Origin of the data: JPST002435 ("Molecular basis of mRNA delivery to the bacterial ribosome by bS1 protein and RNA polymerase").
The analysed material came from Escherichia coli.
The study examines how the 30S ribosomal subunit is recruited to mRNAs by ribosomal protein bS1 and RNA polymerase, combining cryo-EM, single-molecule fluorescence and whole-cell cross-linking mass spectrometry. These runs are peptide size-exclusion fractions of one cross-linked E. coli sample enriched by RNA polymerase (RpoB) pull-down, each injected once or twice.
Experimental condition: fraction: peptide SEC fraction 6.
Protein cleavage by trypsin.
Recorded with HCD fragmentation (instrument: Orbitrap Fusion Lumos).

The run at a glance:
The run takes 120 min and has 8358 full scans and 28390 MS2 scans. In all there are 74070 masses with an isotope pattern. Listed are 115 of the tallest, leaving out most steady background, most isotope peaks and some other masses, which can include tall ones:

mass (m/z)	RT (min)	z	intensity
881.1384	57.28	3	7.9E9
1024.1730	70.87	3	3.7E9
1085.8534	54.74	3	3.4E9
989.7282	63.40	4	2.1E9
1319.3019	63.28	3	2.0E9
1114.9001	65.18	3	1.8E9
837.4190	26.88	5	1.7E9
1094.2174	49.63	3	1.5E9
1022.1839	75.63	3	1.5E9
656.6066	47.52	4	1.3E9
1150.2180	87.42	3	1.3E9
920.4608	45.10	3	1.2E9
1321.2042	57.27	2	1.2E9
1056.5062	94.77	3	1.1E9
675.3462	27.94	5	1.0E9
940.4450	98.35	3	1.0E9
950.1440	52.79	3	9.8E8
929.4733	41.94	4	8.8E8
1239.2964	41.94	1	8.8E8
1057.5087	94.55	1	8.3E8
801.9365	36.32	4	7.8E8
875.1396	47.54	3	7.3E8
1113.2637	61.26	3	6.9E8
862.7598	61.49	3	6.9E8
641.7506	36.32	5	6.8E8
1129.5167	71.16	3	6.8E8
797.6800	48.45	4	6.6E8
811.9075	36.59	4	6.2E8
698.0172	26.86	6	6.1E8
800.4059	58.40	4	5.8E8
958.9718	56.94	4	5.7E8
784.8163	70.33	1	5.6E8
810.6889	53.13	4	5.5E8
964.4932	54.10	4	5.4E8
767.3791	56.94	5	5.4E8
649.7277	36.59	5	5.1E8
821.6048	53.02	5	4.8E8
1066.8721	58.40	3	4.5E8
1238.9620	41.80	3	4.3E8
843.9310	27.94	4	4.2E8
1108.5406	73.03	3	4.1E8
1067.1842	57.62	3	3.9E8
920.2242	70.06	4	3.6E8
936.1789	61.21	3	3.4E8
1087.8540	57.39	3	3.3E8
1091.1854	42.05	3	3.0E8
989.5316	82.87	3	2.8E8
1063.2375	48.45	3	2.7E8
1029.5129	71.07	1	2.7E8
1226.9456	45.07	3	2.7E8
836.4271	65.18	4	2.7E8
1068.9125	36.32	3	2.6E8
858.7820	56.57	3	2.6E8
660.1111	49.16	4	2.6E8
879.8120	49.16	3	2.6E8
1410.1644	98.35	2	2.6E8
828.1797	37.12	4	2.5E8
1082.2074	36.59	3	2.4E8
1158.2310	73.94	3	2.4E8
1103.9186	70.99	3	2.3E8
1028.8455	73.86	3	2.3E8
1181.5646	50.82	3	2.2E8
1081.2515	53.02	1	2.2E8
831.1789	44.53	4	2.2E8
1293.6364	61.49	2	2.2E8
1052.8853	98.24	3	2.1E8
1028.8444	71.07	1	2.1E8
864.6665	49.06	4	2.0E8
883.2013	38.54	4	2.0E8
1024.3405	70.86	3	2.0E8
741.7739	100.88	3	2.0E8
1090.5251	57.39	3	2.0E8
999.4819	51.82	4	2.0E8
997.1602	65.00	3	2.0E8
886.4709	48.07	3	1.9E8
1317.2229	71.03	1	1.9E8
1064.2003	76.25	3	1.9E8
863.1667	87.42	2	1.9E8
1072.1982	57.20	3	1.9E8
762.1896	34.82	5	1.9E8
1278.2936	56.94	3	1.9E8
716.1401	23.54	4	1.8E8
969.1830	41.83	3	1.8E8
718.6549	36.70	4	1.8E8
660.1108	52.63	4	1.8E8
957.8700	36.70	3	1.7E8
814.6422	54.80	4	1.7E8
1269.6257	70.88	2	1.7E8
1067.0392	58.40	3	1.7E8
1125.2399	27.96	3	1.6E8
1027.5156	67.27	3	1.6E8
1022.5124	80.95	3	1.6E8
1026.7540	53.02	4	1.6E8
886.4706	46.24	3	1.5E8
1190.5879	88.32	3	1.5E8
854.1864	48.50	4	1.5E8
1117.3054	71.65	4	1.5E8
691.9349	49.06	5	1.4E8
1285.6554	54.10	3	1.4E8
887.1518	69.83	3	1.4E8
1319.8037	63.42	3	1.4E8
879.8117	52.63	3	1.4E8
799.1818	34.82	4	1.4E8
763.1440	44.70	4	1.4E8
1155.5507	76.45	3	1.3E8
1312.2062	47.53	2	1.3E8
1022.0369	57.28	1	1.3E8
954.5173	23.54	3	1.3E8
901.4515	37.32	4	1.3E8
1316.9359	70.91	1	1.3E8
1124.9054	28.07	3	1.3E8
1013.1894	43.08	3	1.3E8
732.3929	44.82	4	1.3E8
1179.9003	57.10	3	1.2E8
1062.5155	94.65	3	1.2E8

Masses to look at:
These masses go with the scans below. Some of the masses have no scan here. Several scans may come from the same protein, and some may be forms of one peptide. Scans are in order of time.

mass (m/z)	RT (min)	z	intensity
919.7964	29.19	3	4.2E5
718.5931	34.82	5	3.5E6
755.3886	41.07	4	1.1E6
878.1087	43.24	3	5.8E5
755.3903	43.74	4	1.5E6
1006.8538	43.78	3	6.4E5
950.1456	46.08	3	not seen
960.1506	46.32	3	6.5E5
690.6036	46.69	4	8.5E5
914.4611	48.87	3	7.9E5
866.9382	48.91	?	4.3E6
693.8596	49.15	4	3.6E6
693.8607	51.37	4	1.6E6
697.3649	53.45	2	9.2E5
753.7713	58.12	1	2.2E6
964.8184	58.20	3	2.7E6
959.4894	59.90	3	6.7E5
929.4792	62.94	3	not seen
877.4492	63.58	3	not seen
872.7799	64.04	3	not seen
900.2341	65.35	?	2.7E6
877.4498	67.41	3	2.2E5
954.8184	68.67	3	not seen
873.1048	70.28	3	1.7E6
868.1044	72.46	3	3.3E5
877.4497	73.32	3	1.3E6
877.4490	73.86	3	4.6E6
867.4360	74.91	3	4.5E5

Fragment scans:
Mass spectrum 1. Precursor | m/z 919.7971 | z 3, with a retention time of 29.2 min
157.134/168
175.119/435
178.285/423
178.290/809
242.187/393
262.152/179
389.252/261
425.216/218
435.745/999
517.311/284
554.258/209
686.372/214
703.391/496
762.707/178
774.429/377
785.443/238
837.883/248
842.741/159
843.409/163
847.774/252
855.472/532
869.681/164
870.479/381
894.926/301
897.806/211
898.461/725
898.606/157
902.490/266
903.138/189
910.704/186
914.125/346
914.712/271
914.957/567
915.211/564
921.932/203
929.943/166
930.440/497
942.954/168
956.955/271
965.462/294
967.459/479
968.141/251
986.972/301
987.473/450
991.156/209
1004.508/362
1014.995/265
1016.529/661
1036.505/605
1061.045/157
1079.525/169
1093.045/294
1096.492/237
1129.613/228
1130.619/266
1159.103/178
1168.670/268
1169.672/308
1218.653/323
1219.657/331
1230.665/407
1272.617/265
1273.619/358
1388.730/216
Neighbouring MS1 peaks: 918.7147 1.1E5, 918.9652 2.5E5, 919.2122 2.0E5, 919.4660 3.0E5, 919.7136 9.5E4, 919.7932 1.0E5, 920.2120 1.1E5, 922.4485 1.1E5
Peptide candidates:
1) TDLDKLVIEM[Oxidation]ETN[Ammonia-loss]GTIDPEEAIRR 0.35
Matched peaks:
y7^2+	435.745
p-CH4SO^3+	898.461
y18^2+	1036.505
y17^2+ iso1	987.473
y1	175.119
y7	870.479
y18-CH4SO^2+	1004.508
p-NH3^3+	914.125
y17^2+	986.972
y19^2+	1093.045
y22^3+	847.774
b7	785.443
b6	686.372
y19-CH4SO^2+	1061.045

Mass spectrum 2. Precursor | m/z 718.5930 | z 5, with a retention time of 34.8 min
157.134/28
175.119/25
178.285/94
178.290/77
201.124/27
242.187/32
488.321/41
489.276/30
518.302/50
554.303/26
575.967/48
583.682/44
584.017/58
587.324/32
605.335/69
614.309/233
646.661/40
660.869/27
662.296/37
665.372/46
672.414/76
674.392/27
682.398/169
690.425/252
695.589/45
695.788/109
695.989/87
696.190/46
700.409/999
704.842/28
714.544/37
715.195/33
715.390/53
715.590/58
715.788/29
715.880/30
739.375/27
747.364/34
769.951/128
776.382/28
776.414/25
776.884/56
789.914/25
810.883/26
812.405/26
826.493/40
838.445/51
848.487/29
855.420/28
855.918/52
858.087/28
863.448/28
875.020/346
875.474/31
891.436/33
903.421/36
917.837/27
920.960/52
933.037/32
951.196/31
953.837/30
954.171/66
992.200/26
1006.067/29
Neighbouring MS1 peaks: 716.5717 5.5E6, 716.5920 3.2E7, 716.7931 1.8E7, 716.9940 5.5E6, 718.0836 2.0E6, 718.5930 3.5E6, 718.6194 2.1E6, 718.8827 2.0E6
Peptide candidates:
1) DVRQPE[Methyl]VKEEKPEFDPILLRPVDDLELTVR 0.20
2) DVR[Methyl]QPEVKEEKPEFDPILLRPVDDLELTVR 0.10
3) D[Methyl]VRQPEVKEEKPEFDPILLRPVDDLELTVR 0.10
Matched peaks under the best match:
y15^2+	875.020
b15^3+	614.309
y13^2+	769.951
y29^5+ iso1	695.788
y29^5+ iso2	695.989
b24^3+ iso1	954.171
p-NH3^5+ iso2	715.590
y15^3+ iso1	584.017
p-NH3^5+ iso1	715.390
b15^2+	920.960
b7	838.445
b14^3+	575.967
y29^5+ iso3	696.190
y29^5+	695.589
y15^3+	583.682
y4	488.321
y14^2+	826.493
b16^3+	646.661
p-NH3^5+	715.195
b24^3+	953.837
p-NH3^5+ iso3	715.788
y17^2+	1006.067
b14^2+	863.448
y23^3+	917.837
b6	739.375
y1	175.119
b13^2+	789.914

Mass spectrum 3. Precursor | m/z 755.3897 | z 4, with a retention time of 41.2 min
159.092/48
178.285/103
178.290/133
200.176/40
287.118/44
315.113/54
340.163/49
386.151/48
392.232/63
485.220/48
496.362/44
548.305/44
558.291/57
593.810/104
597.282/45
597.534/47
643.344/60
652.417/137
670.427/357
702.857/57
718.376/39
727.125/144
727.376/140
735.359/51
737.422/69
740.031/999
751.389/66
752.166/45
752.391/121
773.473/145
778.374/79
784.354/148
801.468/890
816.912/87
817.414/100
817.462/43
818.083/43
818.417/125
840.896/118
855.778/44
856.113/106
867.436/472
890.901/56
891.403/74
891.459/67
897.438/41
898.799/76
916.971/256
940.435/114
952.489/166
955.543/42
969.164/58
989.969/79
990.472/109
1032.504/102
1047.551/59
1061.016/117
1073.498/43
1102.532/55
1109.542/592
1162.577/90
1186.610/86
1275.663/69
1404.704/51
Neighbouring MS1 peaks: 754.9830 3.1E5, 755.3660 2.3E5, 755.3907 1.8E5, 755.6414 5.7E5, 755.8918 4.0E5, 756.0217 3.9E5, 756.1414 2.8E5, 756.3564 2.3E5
Peptide candidates:
1) RILLSSMPGC[Carbamidomethyl]AVTEVEIDGVLHE[Methyl]YSTK 0.80
Matched peaks:
y20^3+	740.031
b7	801.468
y20^2+	1109.542
y15^2+	867.436
b6	670.427
y16^2+	916.971
y17^2+	952.489
a7	773.473
b6-H2O	652.417
y13^2+	752.391
y19^2+	1061.016
b11^2+	593.810
y18^2+	1032.504
y14^2+ iso1	817.414
y10	1162.577
y14^2+	816.912
b11	1186.610
y6	778.374
y11	1275.663
y7	891.459
b7-H2O^2+	392.232
b12^2+	643.344
y9	1047.551
y12^2+	702.857
b10^2+	558.291
internal-PGC[Carbamidomethyl]	315.113
y12	1404.704
internal-PGC[Carbamidomethyl]AV	485.220
internal-PGC[Carbamidomethyl]A	386.151
b4	496.362
b9	955.543

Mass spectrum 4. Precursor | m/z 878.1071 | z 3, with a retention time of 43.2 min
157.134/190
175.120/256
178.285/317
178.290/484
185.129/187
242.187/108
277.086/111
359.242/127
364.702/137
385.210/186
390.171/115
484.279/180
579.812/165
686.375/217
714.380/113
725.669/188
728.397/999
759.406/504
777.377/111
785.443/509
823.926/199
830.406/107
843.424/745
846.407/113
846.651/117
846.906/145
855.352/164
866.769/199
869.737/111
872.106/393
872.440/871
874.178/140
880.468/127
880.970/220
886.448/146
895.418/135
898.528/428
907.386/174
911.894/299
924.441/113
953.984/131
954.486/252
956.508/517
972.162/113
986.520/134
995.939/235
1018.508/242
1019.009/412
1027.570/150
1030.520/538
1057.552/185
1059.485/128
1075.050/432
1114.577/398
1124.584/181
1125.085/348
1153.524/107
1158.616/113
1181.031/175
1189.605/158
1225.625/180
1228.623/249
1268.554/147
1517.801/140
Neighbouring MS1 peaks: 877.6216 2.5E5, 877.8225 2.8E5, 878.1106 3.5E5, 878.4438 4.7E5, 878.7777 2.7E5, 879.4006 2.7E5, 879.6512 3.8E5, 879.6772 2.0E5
Peptide candidates:
1) TDLDKLVIEM[Oxidation]ETNGTIDPE[Methyl]EAIR 0.45
2) TDLDKLVIEM[Oxidation]ETNGTIDPEE[Methyl]AIR 0.45
Matched peaks under the best match:
y6	728.397
p-NH3^3+	872.440
y7	843.424
y18^2+	1030.520
y8	956.508
b7	785.443
b8	898.528
y10	1114.577
p-H2O^3+	872.106
y1	175.120
y11	1228.623
b6	686.375
internal-AI-CO	157.134
internal-AI	185.129
y9	1057.552
b9	1027.570
b16-H2O^2+	886.448
y6^2+	364.702
y3	359.242
internal-IEM[Oxidation]	390.171
y16^2+	924.441
internal-EM[Oxidation]	277.086
internal-KL	242.187

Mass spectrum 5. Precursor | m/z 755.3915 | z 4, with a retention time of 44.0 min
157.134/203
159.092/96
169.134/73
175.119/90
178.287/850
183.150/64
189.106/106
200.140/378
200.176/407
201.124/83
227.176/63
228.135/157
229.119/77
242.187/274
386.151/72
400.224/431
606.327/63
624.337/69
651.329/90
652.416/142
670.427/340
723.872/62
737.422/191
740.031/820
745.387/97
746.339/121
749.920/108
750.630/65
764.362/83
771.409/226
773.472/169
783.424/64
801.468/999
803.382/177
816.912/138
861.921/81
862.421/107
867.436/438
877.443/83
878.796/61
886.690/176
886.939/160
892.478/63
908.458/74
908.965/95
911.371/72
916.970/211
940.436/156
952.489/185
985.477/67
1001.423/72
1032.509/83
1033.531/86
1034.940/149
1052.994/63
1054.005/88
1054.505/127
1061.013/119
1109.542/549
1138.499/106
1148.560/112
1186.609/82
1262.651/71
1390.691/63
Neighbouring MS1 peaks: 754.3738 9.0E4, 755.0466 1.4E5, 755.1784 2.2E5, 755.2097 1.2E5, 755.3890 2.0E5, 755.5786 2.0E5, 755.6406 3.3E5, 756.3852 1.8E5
Peptide candidates:
1) RILLSSMPGC[Carbamidomethyl]AVTE[Methyl]VEIDGVLHEYSTK 0.85
Matched peaks:
b7	801.468
y20^3+	740.031
y20^2+	1109.542
y15^2+	867.436
b6	670.427
y16^2+	916.970
y17^2+	952.489
a7	773.472
b6-H2O	652.416
y14^2+	816.912
y19^2+	1061.013
y10	1148.560
y13^2+	745.387
y16-NH3^2+ iso1	908.965
y9	1033.531
y7	877.443
y6	764.362
y18^2+	1032.509
internal-LS	201.124
b11	1186.609
internal-VE	229.119
y16-NH3^2+	908.458
internal-PGC[Carbamidomethyl]A	386.151
internal-IL	227.176
y12	1390.691

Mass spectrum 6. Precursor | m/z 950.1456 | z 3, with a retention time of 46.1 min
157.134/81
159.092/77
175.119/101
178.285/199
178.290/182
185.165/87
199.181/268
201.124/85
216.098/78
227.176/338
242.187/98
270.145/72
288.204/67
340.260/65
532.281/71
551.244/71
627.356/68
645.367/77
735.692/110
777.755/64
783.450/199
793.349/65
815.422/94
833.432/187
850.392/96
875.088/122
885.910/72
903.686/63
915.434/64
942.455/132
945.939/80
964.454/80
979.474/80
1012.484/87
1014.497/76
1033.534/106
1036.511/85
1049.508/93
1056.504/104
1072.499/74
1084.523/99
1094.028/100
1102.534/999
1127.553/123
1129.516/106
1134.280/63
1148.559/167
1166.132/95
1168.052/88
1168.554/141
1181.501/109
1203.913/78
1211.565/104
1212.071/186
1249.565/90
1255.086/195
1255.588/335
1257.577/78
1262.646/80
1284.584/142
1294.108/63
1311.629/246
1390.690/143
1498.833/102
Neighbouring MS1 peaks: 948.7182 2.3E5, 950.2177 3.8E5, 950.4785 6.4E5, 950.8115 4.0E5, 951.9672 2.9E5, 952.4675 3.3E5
Relative to scan 5, this peptide measures about 170.12 Da lighter. Recurring here: scan 5's y9, y10 and y12.
Peptide candidates:
1) ILLSSMPGC[Carbamidomethyl]AVTEVEIDGVLHEYSTK 0.90
Matched peaks:
y20^2+	1102.534
b2	227.176
y23^2+ iso1	1255.588
a2	199.181
y24^2+	1311.629
y23^2+	1255.086
y22^2+ iso1	1212.071
y10	1148.559
y12	1390.690
y21^2+ iso1	1168.554
y9	1033.534
y22^2+	1211.565
y20-NH3^2+	1094.028
y21^2+	1168.052
b6	645.367
b6-H2O	627.356
b3	340.260

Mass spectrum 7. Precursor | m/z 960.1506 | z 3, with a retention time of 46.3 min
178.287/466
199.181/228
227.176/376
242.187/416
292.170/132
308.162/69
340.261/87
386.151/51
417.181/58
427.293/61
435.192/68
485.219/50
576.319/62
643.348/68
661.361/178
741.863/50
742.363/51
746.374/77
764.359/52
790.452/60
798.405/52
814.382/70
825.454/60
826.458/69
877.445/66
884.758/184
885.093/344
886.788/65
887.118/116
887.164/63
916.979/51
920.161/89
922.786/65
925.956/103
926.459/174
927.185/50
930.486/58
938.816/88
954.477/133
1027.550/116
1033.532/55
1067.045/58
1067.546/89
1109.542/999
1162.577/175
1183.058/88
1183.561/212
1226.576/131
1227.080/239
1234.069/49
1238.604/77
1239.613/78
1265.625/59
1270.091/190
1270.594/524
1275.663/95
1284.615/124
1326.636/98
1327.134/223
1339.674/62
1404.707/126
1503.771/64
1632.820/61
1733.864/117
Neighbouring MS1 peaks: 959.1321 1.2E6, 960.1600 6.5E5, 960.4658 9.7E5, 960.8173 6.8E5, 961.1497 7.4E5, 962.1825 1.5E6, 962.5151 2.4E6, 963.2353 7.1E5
Peptide candidates: unassigned

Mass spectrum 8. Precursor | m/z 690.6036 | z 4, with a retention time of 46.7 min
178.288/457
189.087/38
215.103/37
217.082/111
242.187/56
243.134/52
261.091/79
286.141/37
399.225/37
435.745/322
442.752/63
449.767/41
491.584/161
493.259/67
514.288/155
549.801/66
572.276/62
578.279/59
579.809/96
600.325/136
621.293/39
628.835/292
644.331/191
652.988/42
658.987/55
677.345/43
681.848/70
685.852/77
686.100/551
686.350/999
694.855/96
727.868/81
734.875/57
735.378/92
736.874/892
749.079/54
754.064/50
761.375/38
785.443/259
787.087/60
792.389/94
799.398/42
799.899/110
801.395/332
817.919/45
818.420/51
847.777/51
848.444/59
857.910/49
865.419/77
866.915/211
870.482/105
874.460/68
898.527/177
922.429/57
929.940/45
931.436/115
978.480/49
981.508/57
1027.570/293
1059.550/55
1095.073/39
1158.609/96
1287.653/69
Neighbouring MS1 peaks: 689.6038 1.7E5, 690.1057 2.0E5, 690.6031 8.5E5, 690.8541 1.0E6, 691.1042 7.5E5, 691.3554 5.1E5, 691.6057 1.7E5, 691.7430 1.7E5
Peptide candidates:
1) TDLDKLVIEMETN[Deamidated]GTIDPEEAIRR 0.99
Matched peaks:
y12^2+	686.350
y13^2+	736.874
p-H2O^4+	686.100
y14^2+	801.395
y7^2+	435.745
b9	1027.570
y11^2+	628.835
b7	785.443
y15^2+	866.915
b11^2+	644.331
b8	898.527
y13^3+	491.584
b9^2+	514.288
y10^2+	600.325
y16^2+	931.436
b2	217.082
y7	870.482
b10	1158.609
b10^2+	579.809
b12^2+	694.855
y14-H2O^2+	792.389
y13-H2O^2+	727.868
internal-EM	261.091
b12-H2O^2+	685.852
b11	1287.653
y8^2+	493.259
y9^2+	549.801
y22^3+	848.444
y15^3+	578.279
y16-H2O^2+	922.429
internal-KL	242.187
y17^3+	658.987
internal-IE	243.134
y15-H2O^2+	857.910
y12-H2O^2+	677.345
b8^2+	449.767
y16^3+	621.293
a2	189.087

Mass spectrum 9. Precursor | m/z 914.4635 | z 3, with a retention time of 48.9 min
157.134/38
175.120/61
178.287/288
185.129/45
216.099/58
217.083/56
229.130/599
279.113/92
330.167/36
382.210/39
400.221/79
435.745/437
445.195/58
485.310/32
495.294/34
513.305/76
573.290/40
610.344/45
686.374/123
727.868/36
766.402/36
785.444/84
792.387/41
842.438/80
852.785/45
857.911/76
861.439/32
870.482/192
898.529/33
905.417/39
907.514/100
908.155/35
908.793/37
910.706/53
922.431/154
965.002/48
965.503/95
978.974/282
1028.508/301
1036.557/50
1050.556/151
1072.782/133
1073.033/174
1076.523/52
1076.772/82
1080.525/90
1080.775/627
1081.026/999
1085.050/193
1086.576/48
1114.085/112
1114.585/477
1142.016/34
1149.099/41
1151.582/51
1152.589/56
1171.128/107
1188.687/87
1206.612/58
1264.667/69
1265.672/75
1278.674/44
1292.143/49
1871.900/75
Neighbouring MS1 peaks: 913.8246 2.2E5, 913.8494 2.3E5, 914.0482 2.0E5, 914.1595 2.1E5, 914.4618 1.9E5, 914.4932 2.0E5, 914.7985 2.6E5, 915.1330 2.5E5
Compared with scan 8, the neutral mass is about 18.02 Da lighter. Recurring here: that scan's b2, b7, b8, y7 and y7^2+. Shifted by that mass, divided by the ion's charge: scan 8's y13^2+ to 727.868, y14^2+ to 792.387, y15^2+ to 857.911, y16^2+ to 922.431, y22^3+ to 842.438.
Peptide candidates:
1) TDLDKLVIEMETN[Ammonia-loss]GTIDPEEAIRR 0.65
Matched peaks:
y7^2+	435.745
y18^2+	1028.508
y17^2+	978.974
y19^2+	1085.050
y7	870.482
y16^2+	922.431
b6	686.374
b7	785.444
y22^3+	842.438
y15^2+	857.911
b17	1871.900
y1	175.120
b4	445.195
y21^2+	1206.612
b2	217.083
y14^2+	792.387
y20^2+	1149.099
b5	573.290
p-NH3^3+	908.793
b3	330.167
y13^2+	727.868
b8	898.529

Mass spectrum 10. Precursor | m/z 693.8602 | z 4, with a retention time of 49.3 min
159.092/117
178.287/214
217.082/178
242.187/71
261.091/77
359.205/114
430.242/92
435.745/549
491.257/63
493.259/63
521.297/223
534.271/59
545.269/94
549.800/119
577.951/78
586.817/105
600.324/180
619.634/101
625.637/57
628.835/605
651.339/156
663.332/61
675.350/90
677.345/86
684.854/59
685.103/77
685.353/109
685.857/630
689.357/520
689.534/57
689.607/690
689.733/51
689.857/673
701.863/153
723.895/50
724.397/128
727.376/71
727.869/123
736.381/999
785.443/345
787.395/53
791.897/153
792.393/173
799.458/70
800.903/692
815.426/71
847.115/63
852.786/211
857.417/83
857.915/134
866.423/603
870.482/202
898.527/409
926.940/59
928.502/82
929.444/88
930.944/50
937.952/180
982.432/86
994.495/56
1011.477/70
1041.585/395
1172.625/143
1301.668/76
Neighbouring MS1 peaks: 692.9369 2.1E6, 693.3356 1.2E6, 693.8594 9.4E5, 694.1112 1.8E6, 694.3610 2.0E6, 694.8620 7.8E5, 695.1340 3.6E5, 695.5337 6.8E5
Against scan 8, the neutral mass is about 13.03 Da heavier. Shared peaks include scan 8's b7, b8, y7, y7^2+, y8^2+, y9^2+, y10^2+ and y11^2+. Moved by the same mass, divided by the ion's charge: scan 8's y16^2+ to 937.952, y16^3+ to 625.637, y17^3+ to 663.332, y22^3+ to 852.786.
Peptide candidates:
1) TDLDKLVIE[Methyl]METNGTIDPEEAIRR 0.90
Matched peaks:
y13^2+	736.381
y14^2+	800.903
p-NH3^4+	689.607
p-NH3^4+ iso1	689.857
y12^2+	685.857
y11^2+	628.835
y15^2+	866.423
y7^2+	435.745
p-H2O^4+	689.357
b8	898.527
b9	1041.585
b7	785.443
b9^2+	521.297
y22^3+	852.786
y7	870.482
y16^2+	937.952
y10^2+	600.324
b2	217.082
y14-NH3^2+	792.393
b11^2+	651.339
b12^2+	701.863
y14-H2O^2+	791.897
b10	1172.625
y15-NH3^2+	857.915
y13-NH3^2+	727.869
y9^2+	549.800
b10^2+	586.817
y16-NH3^2+	929.444
y12-NH3^2+	677.345
y15-H2O^2+	857.417
y15^3+	577.951
internal-ME	261.091
b11	1301.668
internal-KL	242.187
y13-H2O^2+	727.376
y13^3+	491.257
y8^2+	493.259
y17^3+	663.332
y14^3+	534.271
y16^3+	625.637
y17^2+	994.495
b14^2+	787.395

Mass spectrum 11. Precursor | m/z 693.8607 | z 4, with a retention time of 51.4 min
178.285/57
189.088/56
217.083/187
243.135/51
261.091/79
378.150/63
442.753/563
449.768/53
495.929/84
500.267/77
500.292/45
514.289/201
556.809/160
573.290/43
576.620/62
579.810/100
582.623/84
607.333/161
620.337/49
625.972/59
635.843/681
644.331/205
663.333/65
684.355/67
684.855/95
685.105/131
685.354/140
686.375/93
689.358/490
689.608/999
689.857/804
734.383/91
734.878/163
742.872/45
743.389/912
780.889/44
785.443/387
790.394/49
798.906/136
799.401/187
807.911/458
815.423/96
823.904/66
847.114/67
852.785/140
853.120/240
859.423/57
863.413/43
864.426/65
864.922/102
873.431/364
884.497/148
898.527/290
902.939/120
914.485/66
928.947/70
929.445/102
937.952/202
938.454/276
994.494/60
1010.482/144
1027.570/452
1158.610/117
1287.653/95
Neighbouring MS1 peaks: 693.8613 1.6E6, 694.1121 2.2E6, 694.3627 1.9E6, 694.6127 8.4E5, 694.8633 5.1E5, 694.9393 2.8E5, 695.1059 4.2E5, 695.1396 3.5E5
Peptide candidates:
1) TDLDKLVIEMETNGTIDPE[Methyl]EAIRR 0.35
2) TDLDKLVIEMETNGTIDPEE[Methyl]AIRR 0.35
3) TDLDKLVIEMETNGTIDPEEAIR[Methyl]R 0.15
Matched peaks under the best match:
p-NH3^4+	689.608
y13^2+	743.389
p-NH3^4+ iso1	689.857
y11^2+	635.843
y7^2+	442.753
p-H2O^4+	689.358
y14^2+	807.911
b9	1027.570
b7	785.443
y15^2+	873.431
b8	898.527
y16^2+ iso1	938.454
y22^3+ iso1	853.120
b11^2+	644.331
y16^2+	937.952
b9^2+	514.289
b2	217.083
y14-NH3^2+	799.401
y13-NH3^2+	734.878
y10^2+	607.333
y9^2+	556.809
y7	884.497
y22^3+	852.785
y12-NH3^2+ iso2	685.354
y14-H2O^2+	798.906
b10	1158.610
y15-NH3^2+	864.922
y16-NH3^2+	929.445
b10^2+	579.810
y12-NH3^2+ iso1	684.855
b11	1287.653
b6	686.375
y13-H2O^2+	734.383
y15^3+	582.623
y13^3+	495.929
internal-EM	261.091
y8^2+	500.267
y16-H2O^2+	928.947
y12-NH3^2+	684.355
y17^3+	663.333
y15-H2O^2+	864.426
y17^2+	994.494
a2	189.088
b8^2+	449.768
internal-IE	243.135
b13-H2O^2+	742.872
b5	573.290

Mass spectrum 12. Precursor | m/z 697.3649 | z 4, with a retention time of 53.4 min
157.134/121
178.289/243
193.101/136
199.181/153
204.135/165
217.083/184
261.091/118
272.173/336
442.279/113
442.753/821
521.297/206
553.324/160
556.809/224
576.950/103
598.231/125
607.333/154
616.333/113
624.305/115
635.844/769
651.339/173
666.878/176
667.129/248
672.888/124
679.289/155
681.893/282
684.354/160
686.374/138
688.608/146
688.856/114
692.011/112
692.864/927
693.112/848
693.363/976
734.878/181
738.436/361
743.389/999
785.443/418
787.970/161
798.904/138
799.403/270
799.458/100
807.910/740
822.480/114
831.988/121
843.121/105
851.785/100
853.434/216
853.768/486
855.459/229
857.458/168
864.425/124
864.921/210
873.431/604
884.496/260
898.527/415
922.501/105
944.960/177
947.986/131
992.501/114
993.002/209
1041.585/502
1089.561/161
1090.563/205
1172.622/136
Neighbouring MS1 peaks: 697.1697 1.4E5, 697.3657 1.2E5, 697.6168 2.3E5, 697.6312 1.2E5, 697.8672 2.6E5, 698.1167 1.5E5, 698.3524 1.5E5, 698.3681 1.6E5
Peptide candidates:
1) TDLDKLVIE[Methyl]METNGTIDPE[Methyl]EAIRR 0.35
2) TDLDKLVIE[Methyl]METNGTIDPEE[Methyl]AIRR 0.35
3) TDLDKLVIE[Methyl]METNGTIDPEEAIR[Methyl]R 0.15
Matched peaks under the best match:
y13^2+	743.389
p-NH3^4+ iso1	693.363
y12^2+	692.864
p-NH3^4+	693.112
y7^2+	442.753
y11^2+	635.844
y14^2+	807.910
y15^2+	873.431
b9	1041.585
b7	785.443
b8	898.527
y14-NH3^2+	799.403
y7	884.496
y9^2+	556.809
y15-NH3^2+	864.921
y17-H2O^2+ iso1	993.002
b9^2+	521.297
b2	217.083
y13-NH3^2+	734.878
y16^2+	944.960
b11^2+	651.339
y22^3+	857.458
y12-NH3^2+	684.354
y10^2+	607.333
y14-H2O^2+	798.904
b6	686.374
b10	1172.622
y15-H2O^2+	864.425
internal-ME	261.091
y17-H2O^2+	992.501

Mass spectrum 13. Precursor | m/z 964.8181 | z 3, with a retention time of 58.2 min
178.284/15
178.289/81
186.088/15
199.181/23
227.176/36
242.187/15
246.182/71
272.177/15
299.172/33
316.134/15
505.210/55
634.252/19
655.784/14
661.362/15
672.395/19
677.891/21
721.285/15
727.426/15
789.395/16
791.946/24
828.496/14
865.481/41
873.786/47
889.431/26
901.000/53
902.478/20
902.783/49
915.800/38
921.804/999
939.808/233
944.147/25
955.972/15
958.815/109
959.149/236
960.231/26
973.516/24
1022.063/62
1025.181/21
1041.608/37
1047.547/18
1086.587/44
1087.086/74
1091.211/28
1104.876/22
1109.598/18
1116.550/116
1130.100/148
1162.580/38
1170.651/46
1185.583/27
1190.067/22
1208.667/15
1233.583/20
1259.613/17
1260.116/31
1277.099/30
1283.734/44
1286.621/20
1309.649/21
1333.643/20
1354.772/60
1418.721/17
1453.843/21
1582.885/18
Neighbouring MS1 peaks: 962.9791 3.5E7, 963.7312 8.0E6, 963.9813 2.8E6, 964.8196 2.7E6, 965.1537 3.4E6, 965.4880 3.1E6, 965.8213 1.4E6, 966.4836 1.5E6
Peptide candidates:
1) ILLSSM[Oxidation]PGC[Carbamidomethyl]AVTEVE[Methyl]IDGVLHE[Methyl]YSTK 0.35
Matched peaks:
p-NH3^3+	959.149
y20^2+	1116.550
p-H2O^3+	958.815
y10	1162.580
b2	227.176
y23^2+	1277.099
y24^3+	889.431
a2	199.181
y21^2+	1190.067
y24^2+	1333.643
y22^2+	1233.583
y9	1047.547
y12	1418.721
b6	661.362

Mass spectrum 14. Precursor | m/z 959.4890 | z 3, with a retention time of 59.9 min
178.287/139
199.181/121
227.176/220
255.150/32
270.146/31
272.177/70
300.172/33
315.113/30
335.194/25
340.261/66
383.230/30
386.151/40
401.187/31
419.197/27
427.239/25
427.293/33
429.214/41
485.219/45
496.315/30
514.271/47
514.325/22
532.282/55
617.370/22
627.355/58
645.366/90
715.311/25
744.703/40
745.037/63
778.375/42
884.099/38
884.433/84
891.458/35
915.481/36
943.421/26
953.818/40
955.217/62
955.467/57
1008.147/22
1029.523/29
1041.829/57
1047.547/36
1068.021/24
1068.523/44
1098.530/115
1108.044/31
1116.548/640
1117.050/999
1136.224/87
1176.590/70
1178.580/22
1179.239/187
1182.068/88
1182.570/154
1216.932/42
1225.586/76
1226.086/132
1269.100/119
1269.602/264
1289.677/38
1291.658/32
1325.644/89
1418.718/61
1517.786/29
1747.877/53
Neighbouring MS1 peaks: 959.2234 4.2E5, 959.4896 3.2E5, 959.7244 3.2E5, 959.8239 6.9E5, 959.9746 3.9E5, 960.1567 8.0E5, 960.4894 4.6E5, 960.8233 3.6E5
Peptide candidates: none found

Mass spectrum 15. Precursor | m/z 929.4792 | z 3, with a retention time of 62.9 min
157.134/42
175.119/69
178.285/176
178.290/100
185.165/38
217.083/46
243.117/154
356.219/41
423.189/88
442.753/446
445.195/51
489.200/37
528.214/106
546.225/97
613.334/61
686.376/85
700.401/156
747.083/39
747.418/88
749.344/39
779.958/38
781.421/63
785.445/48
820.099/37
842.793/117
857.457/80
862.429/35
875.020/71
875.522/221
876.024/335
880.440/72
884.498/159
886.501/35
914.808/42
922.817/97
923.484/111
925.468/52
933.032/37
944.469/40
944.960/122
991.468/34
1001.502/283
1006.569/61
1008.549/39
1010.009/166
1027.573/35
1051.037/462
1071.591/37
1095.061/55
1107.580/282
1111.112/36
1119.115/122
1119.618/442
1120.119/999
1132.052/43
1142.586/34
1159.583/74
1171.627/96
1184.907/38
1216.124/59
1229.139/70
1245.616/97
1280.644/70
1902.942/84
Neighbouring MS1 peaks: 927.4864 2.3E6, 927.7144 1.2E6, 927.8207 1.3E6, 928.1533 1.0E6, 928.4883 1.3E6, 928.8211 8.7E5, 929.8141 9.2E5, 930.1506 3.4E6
Peptide candidates:
1) TDLDKLVIEME[Methyl]TNGTIDPE[Methyl]EAIRR 0.10
2) TDLDKLVIEME[Methyl]TNGTIDPEE[Methyl]AIRR 0.10
3) TDLDKLVIEME[Methyl]TNGTIDPEEAIR[Methyl]R 0.05
Matched peaks under the best match:
y18^2+	1051.037
y7^2+	442.753
y17^2+	1001.502
y19^2+	1107.580
y7	884.498
y16^2+	944.960
p-H2O^3+	923.484
y20^2+	1171.627
b6	686.376
b17	1902.942
y22^3+	857.457
y15^2+	880.440
y21^2+	1229.139
y1	175.119
b4	445.195
b7	785.445
b2	217.083
b9	1027.573

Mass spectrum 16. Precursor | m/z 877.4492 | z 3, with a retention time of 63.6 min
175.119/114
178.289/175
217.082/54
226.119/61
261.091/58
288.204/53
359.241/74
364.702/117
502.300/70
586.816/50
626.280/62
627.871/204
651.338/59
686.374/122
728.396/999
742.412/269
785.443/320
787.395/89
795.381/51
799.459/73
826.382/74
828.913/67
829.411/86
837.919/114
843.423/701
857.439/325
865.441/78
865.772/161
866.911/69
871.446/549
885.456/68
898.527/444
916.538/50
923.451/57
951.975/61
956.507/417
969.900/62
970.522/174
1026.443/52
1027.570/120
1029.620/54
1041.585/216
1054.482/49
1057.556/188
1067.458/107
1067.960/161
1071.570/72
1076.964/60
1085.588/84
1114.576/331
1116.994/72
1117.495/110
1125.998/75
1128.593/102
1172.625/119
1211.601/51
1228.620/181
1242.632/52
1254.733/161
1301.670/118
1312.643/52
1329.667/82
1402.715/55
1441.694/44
Relative to scan 10, the neutral mass is about 142.09 Da lighter. The peaks in common include that scan's b7, b8, b9, b10, b10^2+, b11, b11^2+ and b14^2+. Moved by the same mass, divided by the ion's charge: scan 10's y7 to 728.396 (y6 here), y7^2+ to 364.702 (y6^2+ here), y15^2+ to 795.381 (y14^2+ here), y16^2+ to 866.911 (y15^2+ here), y17^2+ to 923.451 (y16^2+ here).
Peptide candidates:
1) TDLDKLVIE[Methyl]METNGTIDPEE[Methyl]AIR 0.85
Matched peaks:
y6	728.396
y7	843.423
p-H2O^3+	871.446
b8	898.527
y8	956.507
y10	1114.576
b7	785.443
b9	1041.585
y9	1057.556
y11	1228.620
b6	686.374
b10	1172.625
b11	1301.670
y6^2+	364.702
y1	175.119
b15^2+	837.919
b14^2+	787.395
b15-NH3^2+	829.411
y12	1329.667
y3	359.241
y4	502.300
y15^2+	866.911
b16-H2O^2+	885.456
b15-H2O^2+	828.913
b17^2+	951.975
b11^2+	651.338
internal-ME	261.091
y16^2+	923.451
b12	1402.715
b2	217.082
y2	288.204
y12-NH3	1312.643
y11-NH3	1211.601
y14^2+	795.381
b10^2+	586.816
y13-NH3	1441.694

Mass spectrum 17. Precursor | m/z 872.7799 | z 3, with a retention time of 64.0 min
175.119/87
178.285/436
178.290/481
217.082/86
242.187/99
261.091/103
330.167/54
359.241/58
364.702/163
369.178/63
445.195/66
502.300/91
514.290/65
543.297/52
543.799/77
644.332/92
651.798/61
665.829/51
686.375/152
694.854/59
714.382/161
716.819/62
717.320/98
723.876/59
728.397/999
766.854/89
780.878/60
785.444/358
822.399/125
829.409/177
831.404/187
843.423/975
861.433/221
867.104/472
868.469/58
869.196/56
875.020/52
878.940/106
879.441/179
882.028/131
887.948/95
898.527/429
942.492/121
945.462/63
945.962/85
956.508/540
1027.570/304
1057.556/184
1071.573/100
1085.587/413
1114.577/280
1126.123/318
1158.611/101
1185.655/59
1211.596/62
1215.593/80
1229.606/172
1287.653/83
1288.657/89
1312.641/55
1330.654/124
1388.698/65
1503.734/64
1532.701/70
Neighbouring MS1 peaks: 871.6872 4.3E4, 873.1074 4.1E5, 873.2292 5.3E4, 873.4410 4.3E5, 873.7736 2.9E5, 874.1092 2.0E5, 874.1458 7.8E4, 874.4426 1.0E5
Against scan 16, the neutral mass is about 14.01 Da lighter. Shared peaks include scan 16's y3, y4, y6, y6^2+, y7, y8, y9 and y10. Shifted by that mass, divided by the ion's charge: that scan's b9 to 1027.570, b10 to 1158.611, b11 to 1287.653, b11^2+ to 644.332, b12 to 1388.698.
Peptide candidates:
1) TDLDKLVIEMETNGTIDPEE[Methyl]AIR 0.85
2) TDLDKLVIEMETNGTIDPE[Methyl]EAIR 0.05
Matched peaks under the best match:
y6	728.397
y7	843.423
y8	956.508
p-NH3^3+	867.104
b8	898.527
b7	785.444
b9	1027.570
y10	1114.577
y9	1057.556
b16-NH3^2+ iso1	879.441
y6^2+	364.702
b6	686.375
b15-NH3^2+	822.399
b16-NH3^2+	878.940
internal-EM	261.091
b10	1158.611
internal-KL	242.187
b11^2+	644.332
y4	502.300
b11 iso1	1288.657
y1	175.119
b2	217.082
b11	1287.653
b4	445.195
b12	1388.698
b9^2+	514.290
y11-NH3	1211.596
b12^2+	694.854
y3	359.241
y12-NH3	1312.641
b3	330.167

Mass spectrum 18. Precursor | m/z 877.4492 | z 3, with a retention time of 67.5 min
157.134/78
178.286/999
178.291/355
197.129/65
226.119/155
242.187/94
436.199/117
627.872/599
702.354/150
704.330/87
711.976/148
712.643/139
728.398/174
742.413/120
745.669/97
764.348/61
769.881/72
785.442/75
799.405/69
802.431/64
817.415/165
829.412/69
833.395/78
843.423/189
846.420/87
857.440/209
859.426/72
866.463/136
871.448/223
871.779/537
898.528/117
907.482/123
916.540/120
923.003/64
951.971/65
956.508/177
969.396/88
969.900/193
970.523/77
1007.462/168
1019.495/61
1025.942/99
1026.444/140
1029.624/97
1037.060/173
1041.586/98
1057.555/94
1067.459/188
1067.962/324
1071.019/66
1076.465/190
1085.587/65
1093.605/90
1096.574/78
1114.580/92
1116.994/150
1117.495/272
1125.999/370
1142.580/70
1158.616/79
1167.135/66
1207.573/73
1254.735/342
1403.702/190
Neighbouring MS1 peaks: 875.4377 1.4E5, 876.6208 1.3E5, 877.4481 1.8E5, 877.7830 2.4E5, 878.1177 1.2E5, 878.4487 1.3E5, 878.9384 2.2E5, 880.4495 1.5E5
Peptide candidates:
1) TDLDKLVIE[Methyl]METNGTIDPE[Methyl]EAIR 0.15
2) TDLDKLVIE[Methyl]METNGTIDPEE[Methyl]AIR 0.15
3) TDLDKLVIEME[Methyl]TNGTIDPE[Methyl]EAIR 0.05
4) TDLDKLVIEME[Methyl]TNGTIDPEE[Methyl]AIR 0.05
Matched peaks under the best match:
p-NH3^3+	871.779
p-H2O^3+	871.448
y7	843.423
y8	956.508
y6	728.398
b8	898.528
b9	1041.586
y9	1057.555
y10	1114.580
y10-H2O	1096.574
b7	785.442
y20-NH3^2+	1142.580
b15-NH3^2+	829.412
b17^2+	951.971

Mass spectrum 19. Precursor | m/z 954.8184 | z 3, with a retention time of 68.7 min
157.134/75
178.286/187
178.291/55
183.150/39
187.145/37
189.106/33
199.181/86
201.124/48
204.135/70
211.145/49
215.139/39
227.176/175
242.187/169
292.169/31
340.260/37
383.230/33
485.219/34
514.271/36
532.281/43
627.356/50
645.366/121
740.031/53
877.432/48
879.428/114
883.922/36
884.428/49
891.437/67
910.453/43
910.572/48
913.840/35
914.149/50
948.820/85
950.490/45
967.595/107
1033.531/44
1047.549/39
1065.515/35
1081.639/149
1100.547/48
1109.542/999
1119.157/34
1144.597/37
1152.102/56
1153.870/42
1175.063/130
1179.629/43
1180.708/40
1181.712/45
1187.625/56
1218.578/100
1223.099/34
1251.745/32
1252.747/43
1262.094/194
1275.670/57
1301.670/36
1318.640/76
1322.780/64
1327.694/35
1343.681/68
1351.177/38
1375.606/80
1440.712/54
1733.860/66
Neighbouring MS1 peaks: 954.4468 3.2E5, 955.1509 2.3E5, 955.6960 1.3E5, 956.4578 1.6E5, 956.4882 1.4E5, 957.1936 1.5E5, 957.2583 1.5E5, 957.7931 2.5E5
Peptide candidates:
1) ILLSSMPGC[Carbamidomethyl]AVTEVEID[Methyl]GVLHEYSTK 0.25
Matched peaks:
y20^2+	1109.542
y23^2+	1262.094
b2	227.176
y21^2+	1175.063
b6	645.366
y24^3+	879.428
y22^2+	1218.578
a2	199.181
p-H2O^3+	948.820
y24^2+	1318.640
y15	1733.860
y11	1275.670
b6-H2O	627.356
internal-LS	201.124
y20-H2O^2+	1100.547
y9	1033.531
b3	340.260
internal-PGC[Carbamidomethyl]AV	485.219

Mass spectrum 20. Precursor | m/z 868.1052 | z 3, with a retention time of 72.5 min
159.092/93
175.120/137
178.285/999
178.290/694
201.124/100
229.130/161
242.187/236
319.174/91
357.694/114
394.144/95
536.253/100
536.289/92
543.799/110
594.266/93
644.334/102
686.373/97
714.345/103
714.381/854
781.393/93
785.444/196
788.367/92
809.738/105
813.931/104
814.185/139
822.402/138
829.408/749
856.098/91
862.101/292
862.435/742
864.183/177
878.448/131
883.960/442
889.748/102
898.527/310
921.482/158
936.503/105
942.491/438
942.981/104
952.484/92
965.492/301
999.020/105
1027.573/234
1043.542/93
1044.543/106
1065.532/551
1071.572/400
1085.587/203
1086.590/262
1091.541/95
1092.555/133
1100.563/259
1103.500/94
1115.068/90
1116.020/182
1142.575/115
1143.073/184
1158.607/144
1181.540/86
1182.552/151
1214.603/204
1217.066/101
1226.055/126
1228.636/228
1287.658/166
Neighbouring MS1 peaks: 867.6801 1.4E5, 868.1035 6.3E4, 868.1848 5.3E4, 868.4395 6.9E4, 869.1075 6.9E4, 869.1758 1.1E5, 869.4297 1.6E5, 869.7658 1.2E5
Relative to scan 17, the neutral mass is about 14.02 Da lighter. Shared peaks include that scan's b6, b7, b8, b9, b10, b11, b11^2+ and y1. Shifted by that mass, divided by the ion's charge: scan 17's y6 to 714.381, y6^2+ to 357.694, y7 to 829.408, y8 to 942.491, y9 to 1043.542.
Peptide candidates:
1) TDLDKLVIEMETNGTIDPEEAIR 0.99
Matched peaks:
y6	714.381
y7	829.408
p-NH3^3+	862.435
y8	942.491
b8	898.527
p-H2O^3+	862.101
y10	1100.563
internal-KL	242.187
b9	1027.573
y11	1214.603
b7	785.444
b11	1287.658
b10	1158.607
b15-NH3^2+	822.402
y1	175.120
b16-H2O^2+	878.448
y6^2+	357.694
y9 iso1	1044.543
y13-NH3^2+	714.345
b11^2+	644.334
b6	686.373
y9	1043.542
y14^2+	788.367

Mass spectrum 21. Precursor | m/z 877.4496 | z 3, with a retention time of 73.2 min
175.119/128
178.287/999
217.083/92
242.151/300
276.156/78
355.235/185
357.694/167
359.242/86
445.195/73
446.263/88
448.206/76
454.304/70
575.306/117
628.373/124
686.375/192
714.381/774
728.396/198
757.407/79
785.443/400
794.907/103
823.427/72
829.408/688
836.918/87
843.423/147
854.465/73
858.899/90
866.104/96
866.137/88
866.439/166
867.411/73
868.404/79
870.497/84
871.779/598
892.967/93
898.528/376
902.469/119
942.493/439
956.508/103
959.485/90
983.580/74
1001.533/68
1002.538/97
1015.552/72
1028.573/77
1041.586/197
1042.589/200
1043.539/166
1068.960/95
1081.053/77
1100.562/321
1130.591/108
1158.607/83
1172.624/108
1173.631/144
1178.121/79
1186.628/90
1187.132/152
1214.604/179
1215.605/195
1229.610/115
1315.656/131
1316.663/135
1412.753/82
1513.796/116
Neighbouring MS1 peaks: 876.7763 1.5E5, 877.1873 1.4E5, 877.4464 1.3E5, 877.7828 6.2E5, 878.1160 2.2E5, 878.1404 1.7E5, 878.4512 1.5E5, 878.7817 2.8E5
The same precursor as scan 16, but 10 min later. A modification may sit on another residue here, which would move the fragments between the two sites. Recurring here: that scan's b2, b6, b7, b8, b9, b10, y1 and y3.
Peptide candidates:
1) TDLDKLVIE[Methyl]ME[Methyl]TNGTIDPEEAIR 0.90
Matched peaks:
y6	714.381
y7	829.408
p-NH3^3+	871.779
y8	942.493
b7	785.443
b8	898.528
y10	1100.562
b9 iso1	1042.589
b9	1041.586
y11 iso1	1215.605
b6	686.375
y11	1214.604
y6^2+	357.694
y9	1043.539
b10 iso1	1173.631
y1	175.119
b10	1172.624
b2	217.083
y3	359.242
b4	445.195

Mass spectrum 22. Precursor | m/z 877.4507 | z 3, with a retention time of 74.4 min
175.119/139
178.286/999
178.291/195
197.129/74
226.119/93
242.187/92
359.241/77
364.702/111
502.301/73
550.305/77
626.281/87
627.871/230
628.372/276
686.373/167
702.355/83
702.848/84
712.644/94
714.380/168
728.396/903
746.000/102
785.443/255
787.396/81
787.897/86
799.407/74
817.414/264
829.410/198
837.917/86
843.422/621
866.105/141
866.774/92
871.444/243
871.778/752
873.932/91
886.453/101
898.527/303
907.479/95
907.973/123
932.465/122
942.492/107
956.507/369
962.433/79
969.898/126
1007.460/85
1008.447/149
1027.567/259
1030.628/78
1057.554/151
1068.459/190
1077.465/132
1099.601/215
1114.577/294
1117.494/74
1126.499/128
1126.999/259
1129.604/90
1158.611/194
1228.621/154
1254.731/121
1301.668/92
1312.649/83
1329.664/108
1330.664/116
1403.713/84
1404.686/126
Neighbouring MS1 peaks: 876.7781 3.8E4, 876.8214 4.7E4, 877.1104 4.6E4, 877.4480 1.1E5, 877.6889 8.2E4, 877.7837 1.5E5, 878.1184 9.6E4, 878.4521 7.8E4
Same precursor as scan 21. A modification may sit on another residue here, which would move the fragments between the two sites. The peaks in common include that scan's b6, b7, b8, y1 and y3.
Peptide candidates:
1) TDLDKLVIEME[Methyl]TNGTIDPEE[Methyl]AIR 0.85
Matched peaks:
y6	728.396
p-NH3^3+	871.778
y7	843.422
y8	956.507
b8	898.527
y10	1114.577
b9	1027.567
b7	785.443
p-H2O^3+	871.444
b15-NH3^2+	829.410
b10	1158.611
b6	686.373
y11	1228.621
y9	1057.554
y1	175.119
y12 iso1	1330.664
y6^2+	364.702
y12	1329.664
internal-KL	242.187
b11	1301.668
b15^2+	837.917
b14^2+ iso1	787.897
y12-NH3	1312.649
b14^2+	787.396
y3	359.241
y4	502.301

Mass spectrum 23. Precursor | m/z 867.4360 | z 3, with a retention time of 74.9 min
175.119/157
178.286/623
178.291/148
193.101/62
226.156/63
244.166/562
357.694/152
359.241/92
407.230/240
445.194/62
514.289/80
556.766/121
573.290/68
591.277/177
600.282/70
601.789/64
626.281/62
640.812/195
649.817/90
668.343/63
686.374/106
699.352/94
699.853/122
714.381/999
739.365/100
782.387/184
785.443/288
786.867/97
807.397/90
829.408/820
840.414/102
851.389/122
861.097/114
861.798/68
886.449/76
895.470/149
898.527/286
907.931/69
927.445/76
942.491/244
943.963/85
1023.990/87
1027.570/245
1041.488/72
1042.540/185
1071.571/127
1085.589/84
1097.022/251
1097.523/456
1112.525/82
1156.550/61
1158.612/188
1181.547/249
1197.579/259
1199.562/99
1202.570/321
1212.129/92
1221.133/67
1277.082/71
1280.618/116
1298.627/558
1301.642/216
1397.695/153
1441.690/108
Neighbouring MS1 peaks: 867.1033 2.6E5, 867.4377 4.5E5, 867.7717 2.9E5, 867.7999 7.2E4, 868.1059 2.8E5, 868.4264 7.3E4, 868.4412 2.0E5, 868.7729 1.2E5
Compared with scan 20, this peptide measures about 2.01 Da lighter. Shared peaks include that scan's b7, b8, b9, y1, y6, y6^2+, y7 and y8.
Peptide candidates:
1) TDLDKLVIEM[Oxidation]ET[Dehydrated]NGTIDPEEAIR 0.60
2) TDLDKLVIEM[Oxidation]E[Dehydrated]TNGTIDPEEAIR 0.15
3) TDLDKLVIEM[Oxidation]ETNGT[Dehydrated]IDPEEAIR 0.15
Matched peaks under the best match:
y6	714.381
y7	829.408
b7	785.443
b8	898.527
y11-NH3	1197.579
b9	1027.570
y8	942.491
y12-NH3^2+	640.812
y1	175.119
y6^2+	357.694
y12-NH3	1280.618
b6	686.374
y3	359.241
b17^2+	943.963
b20-H2O^2+	1112.525
b9^2+	514.289
b16^2+	886.449
b5	573.290
b4	445.194

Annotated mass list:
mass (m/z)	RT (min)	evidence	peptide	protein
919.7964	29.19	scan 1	TDLDKLVIEM[Oxidation]ETN[Ammonia-loss]GTIDPEEAIRR (only a guess)	rpoA, if the peptide is right
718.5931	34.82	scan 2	DVRQPE[Methyl]VKEEKPEFDPILLRPVDDLELTVR (only a guess)	rpoA, if the peptide is right
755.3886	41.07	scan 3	RILLSSMPGC[Carbamidomethyl]AVTEVEIDGVLHE[Methyl]YSTK (uncertain)	rpoA, if the peptide is right
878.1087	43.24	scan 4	TDLDKLVIEM[Oxidation]ETNGTIDPE[Methyl]EAIR (site uncertain)	rpoA
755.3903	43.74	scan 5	RILLSSMPGC[Carbamidomethyl]AVTE[Methyl]VEIDGVLHEYSTK	rpoA
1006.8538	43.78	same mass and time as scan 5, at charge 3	RILLSSMPGC[Carbamidomethyl]AVTE[Methyl]VEIDGVLHEYSTK	rpoA
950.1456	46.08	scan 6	ILLSSMPGC[Carbamidomethyl]AVTEVEIDGVLHEYSTK	rpoA
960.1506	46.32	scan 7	not assigned	-
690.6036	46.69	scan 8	TDLDKLVIEMETN[Deamidated]GTIDPEEAIRR	rpoA
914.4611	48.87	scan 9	TDLDKLVIEMETN[Ammonia-loss]GTIDPEEAIRR (uncertain)	rpoA, if the peptide is right
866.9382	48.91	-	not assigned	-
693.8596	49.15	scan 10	TDLDKLVIE[Methyl]METNGTIDPEEAIRR	rpoA
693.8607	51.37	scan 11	TDLDKLVIEMETNGTIDPE[Methyl]EAIRR (site uncertain)	rpoA
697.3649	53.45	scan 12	TDLDKLVIE[Methyl]METNGTIDPE[Methyl]EAIRR (site uncertain)	rpoA
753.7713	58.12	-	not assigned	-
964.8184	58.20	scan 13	ILLSSM[Oxidation]PGC[Carbamidomethyl]AVTEVE[Methyl]IDGVLHE[Methyl]YSTK (only a guess)	rpoA, if the peptide is right
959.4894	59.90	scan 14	not assigned	-
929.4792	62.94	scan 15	TDLDKLVIEME[Methyl]TNGTIDPE[Methyl]EAIRR (only a guess)	rpoA, if the peptide is right
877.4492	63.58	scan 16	TDLDKLVIE[Methyl]METNGTIDPEE[Methyl]AIR	rpoA
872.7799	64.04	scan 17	TDLDKLVIEMETNGTIDPEE[Methyl]AIR (site uncertain)	rpoA
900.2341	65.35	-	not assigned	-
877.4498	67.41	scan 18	TDLDKLVIE[Methyl]METNGTIDPE[Methyl]EAIR (only a guess)	rpoA, if the peptide is right
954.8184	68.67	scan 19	ILLSSMPGC[Carbamidomethyl]AVTEVEID[Methyl]GVLHEYSTK (only a guess)	rpoA, if the peptide is right
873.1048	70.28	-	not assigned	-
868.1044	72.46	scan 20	TDLDKLVIEMETNGTIDPEEAIR	rpoA
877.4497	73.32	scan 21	TDLDKLVIE[Methyl]ME[Methyl]TNGTIDPEEAIR	rpoA
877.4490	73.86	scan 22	TDLDKLVIEME[Methyl]TNGTIDPEE[Methyl]AIR	rpoA
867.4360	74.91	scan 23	TDLDKLVIEM[Oxidation]ET[Dehydrated]NGTIDPEEAIR (site uncertain)	rpoA

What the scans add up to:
- Scans 4, 5, 6, 8, 10, 11, 12, 16, 17, 20, 21, 22 and 23: 4 peptides of DNA-directed RNA polymerase subunit alpha (rpoA, P0A7Z6). These scans cover residues 45-71 and 196-219 of its 329 residues. Scans 1, 2, 3, 9, 13, 15, 18 and 19 may belong here too.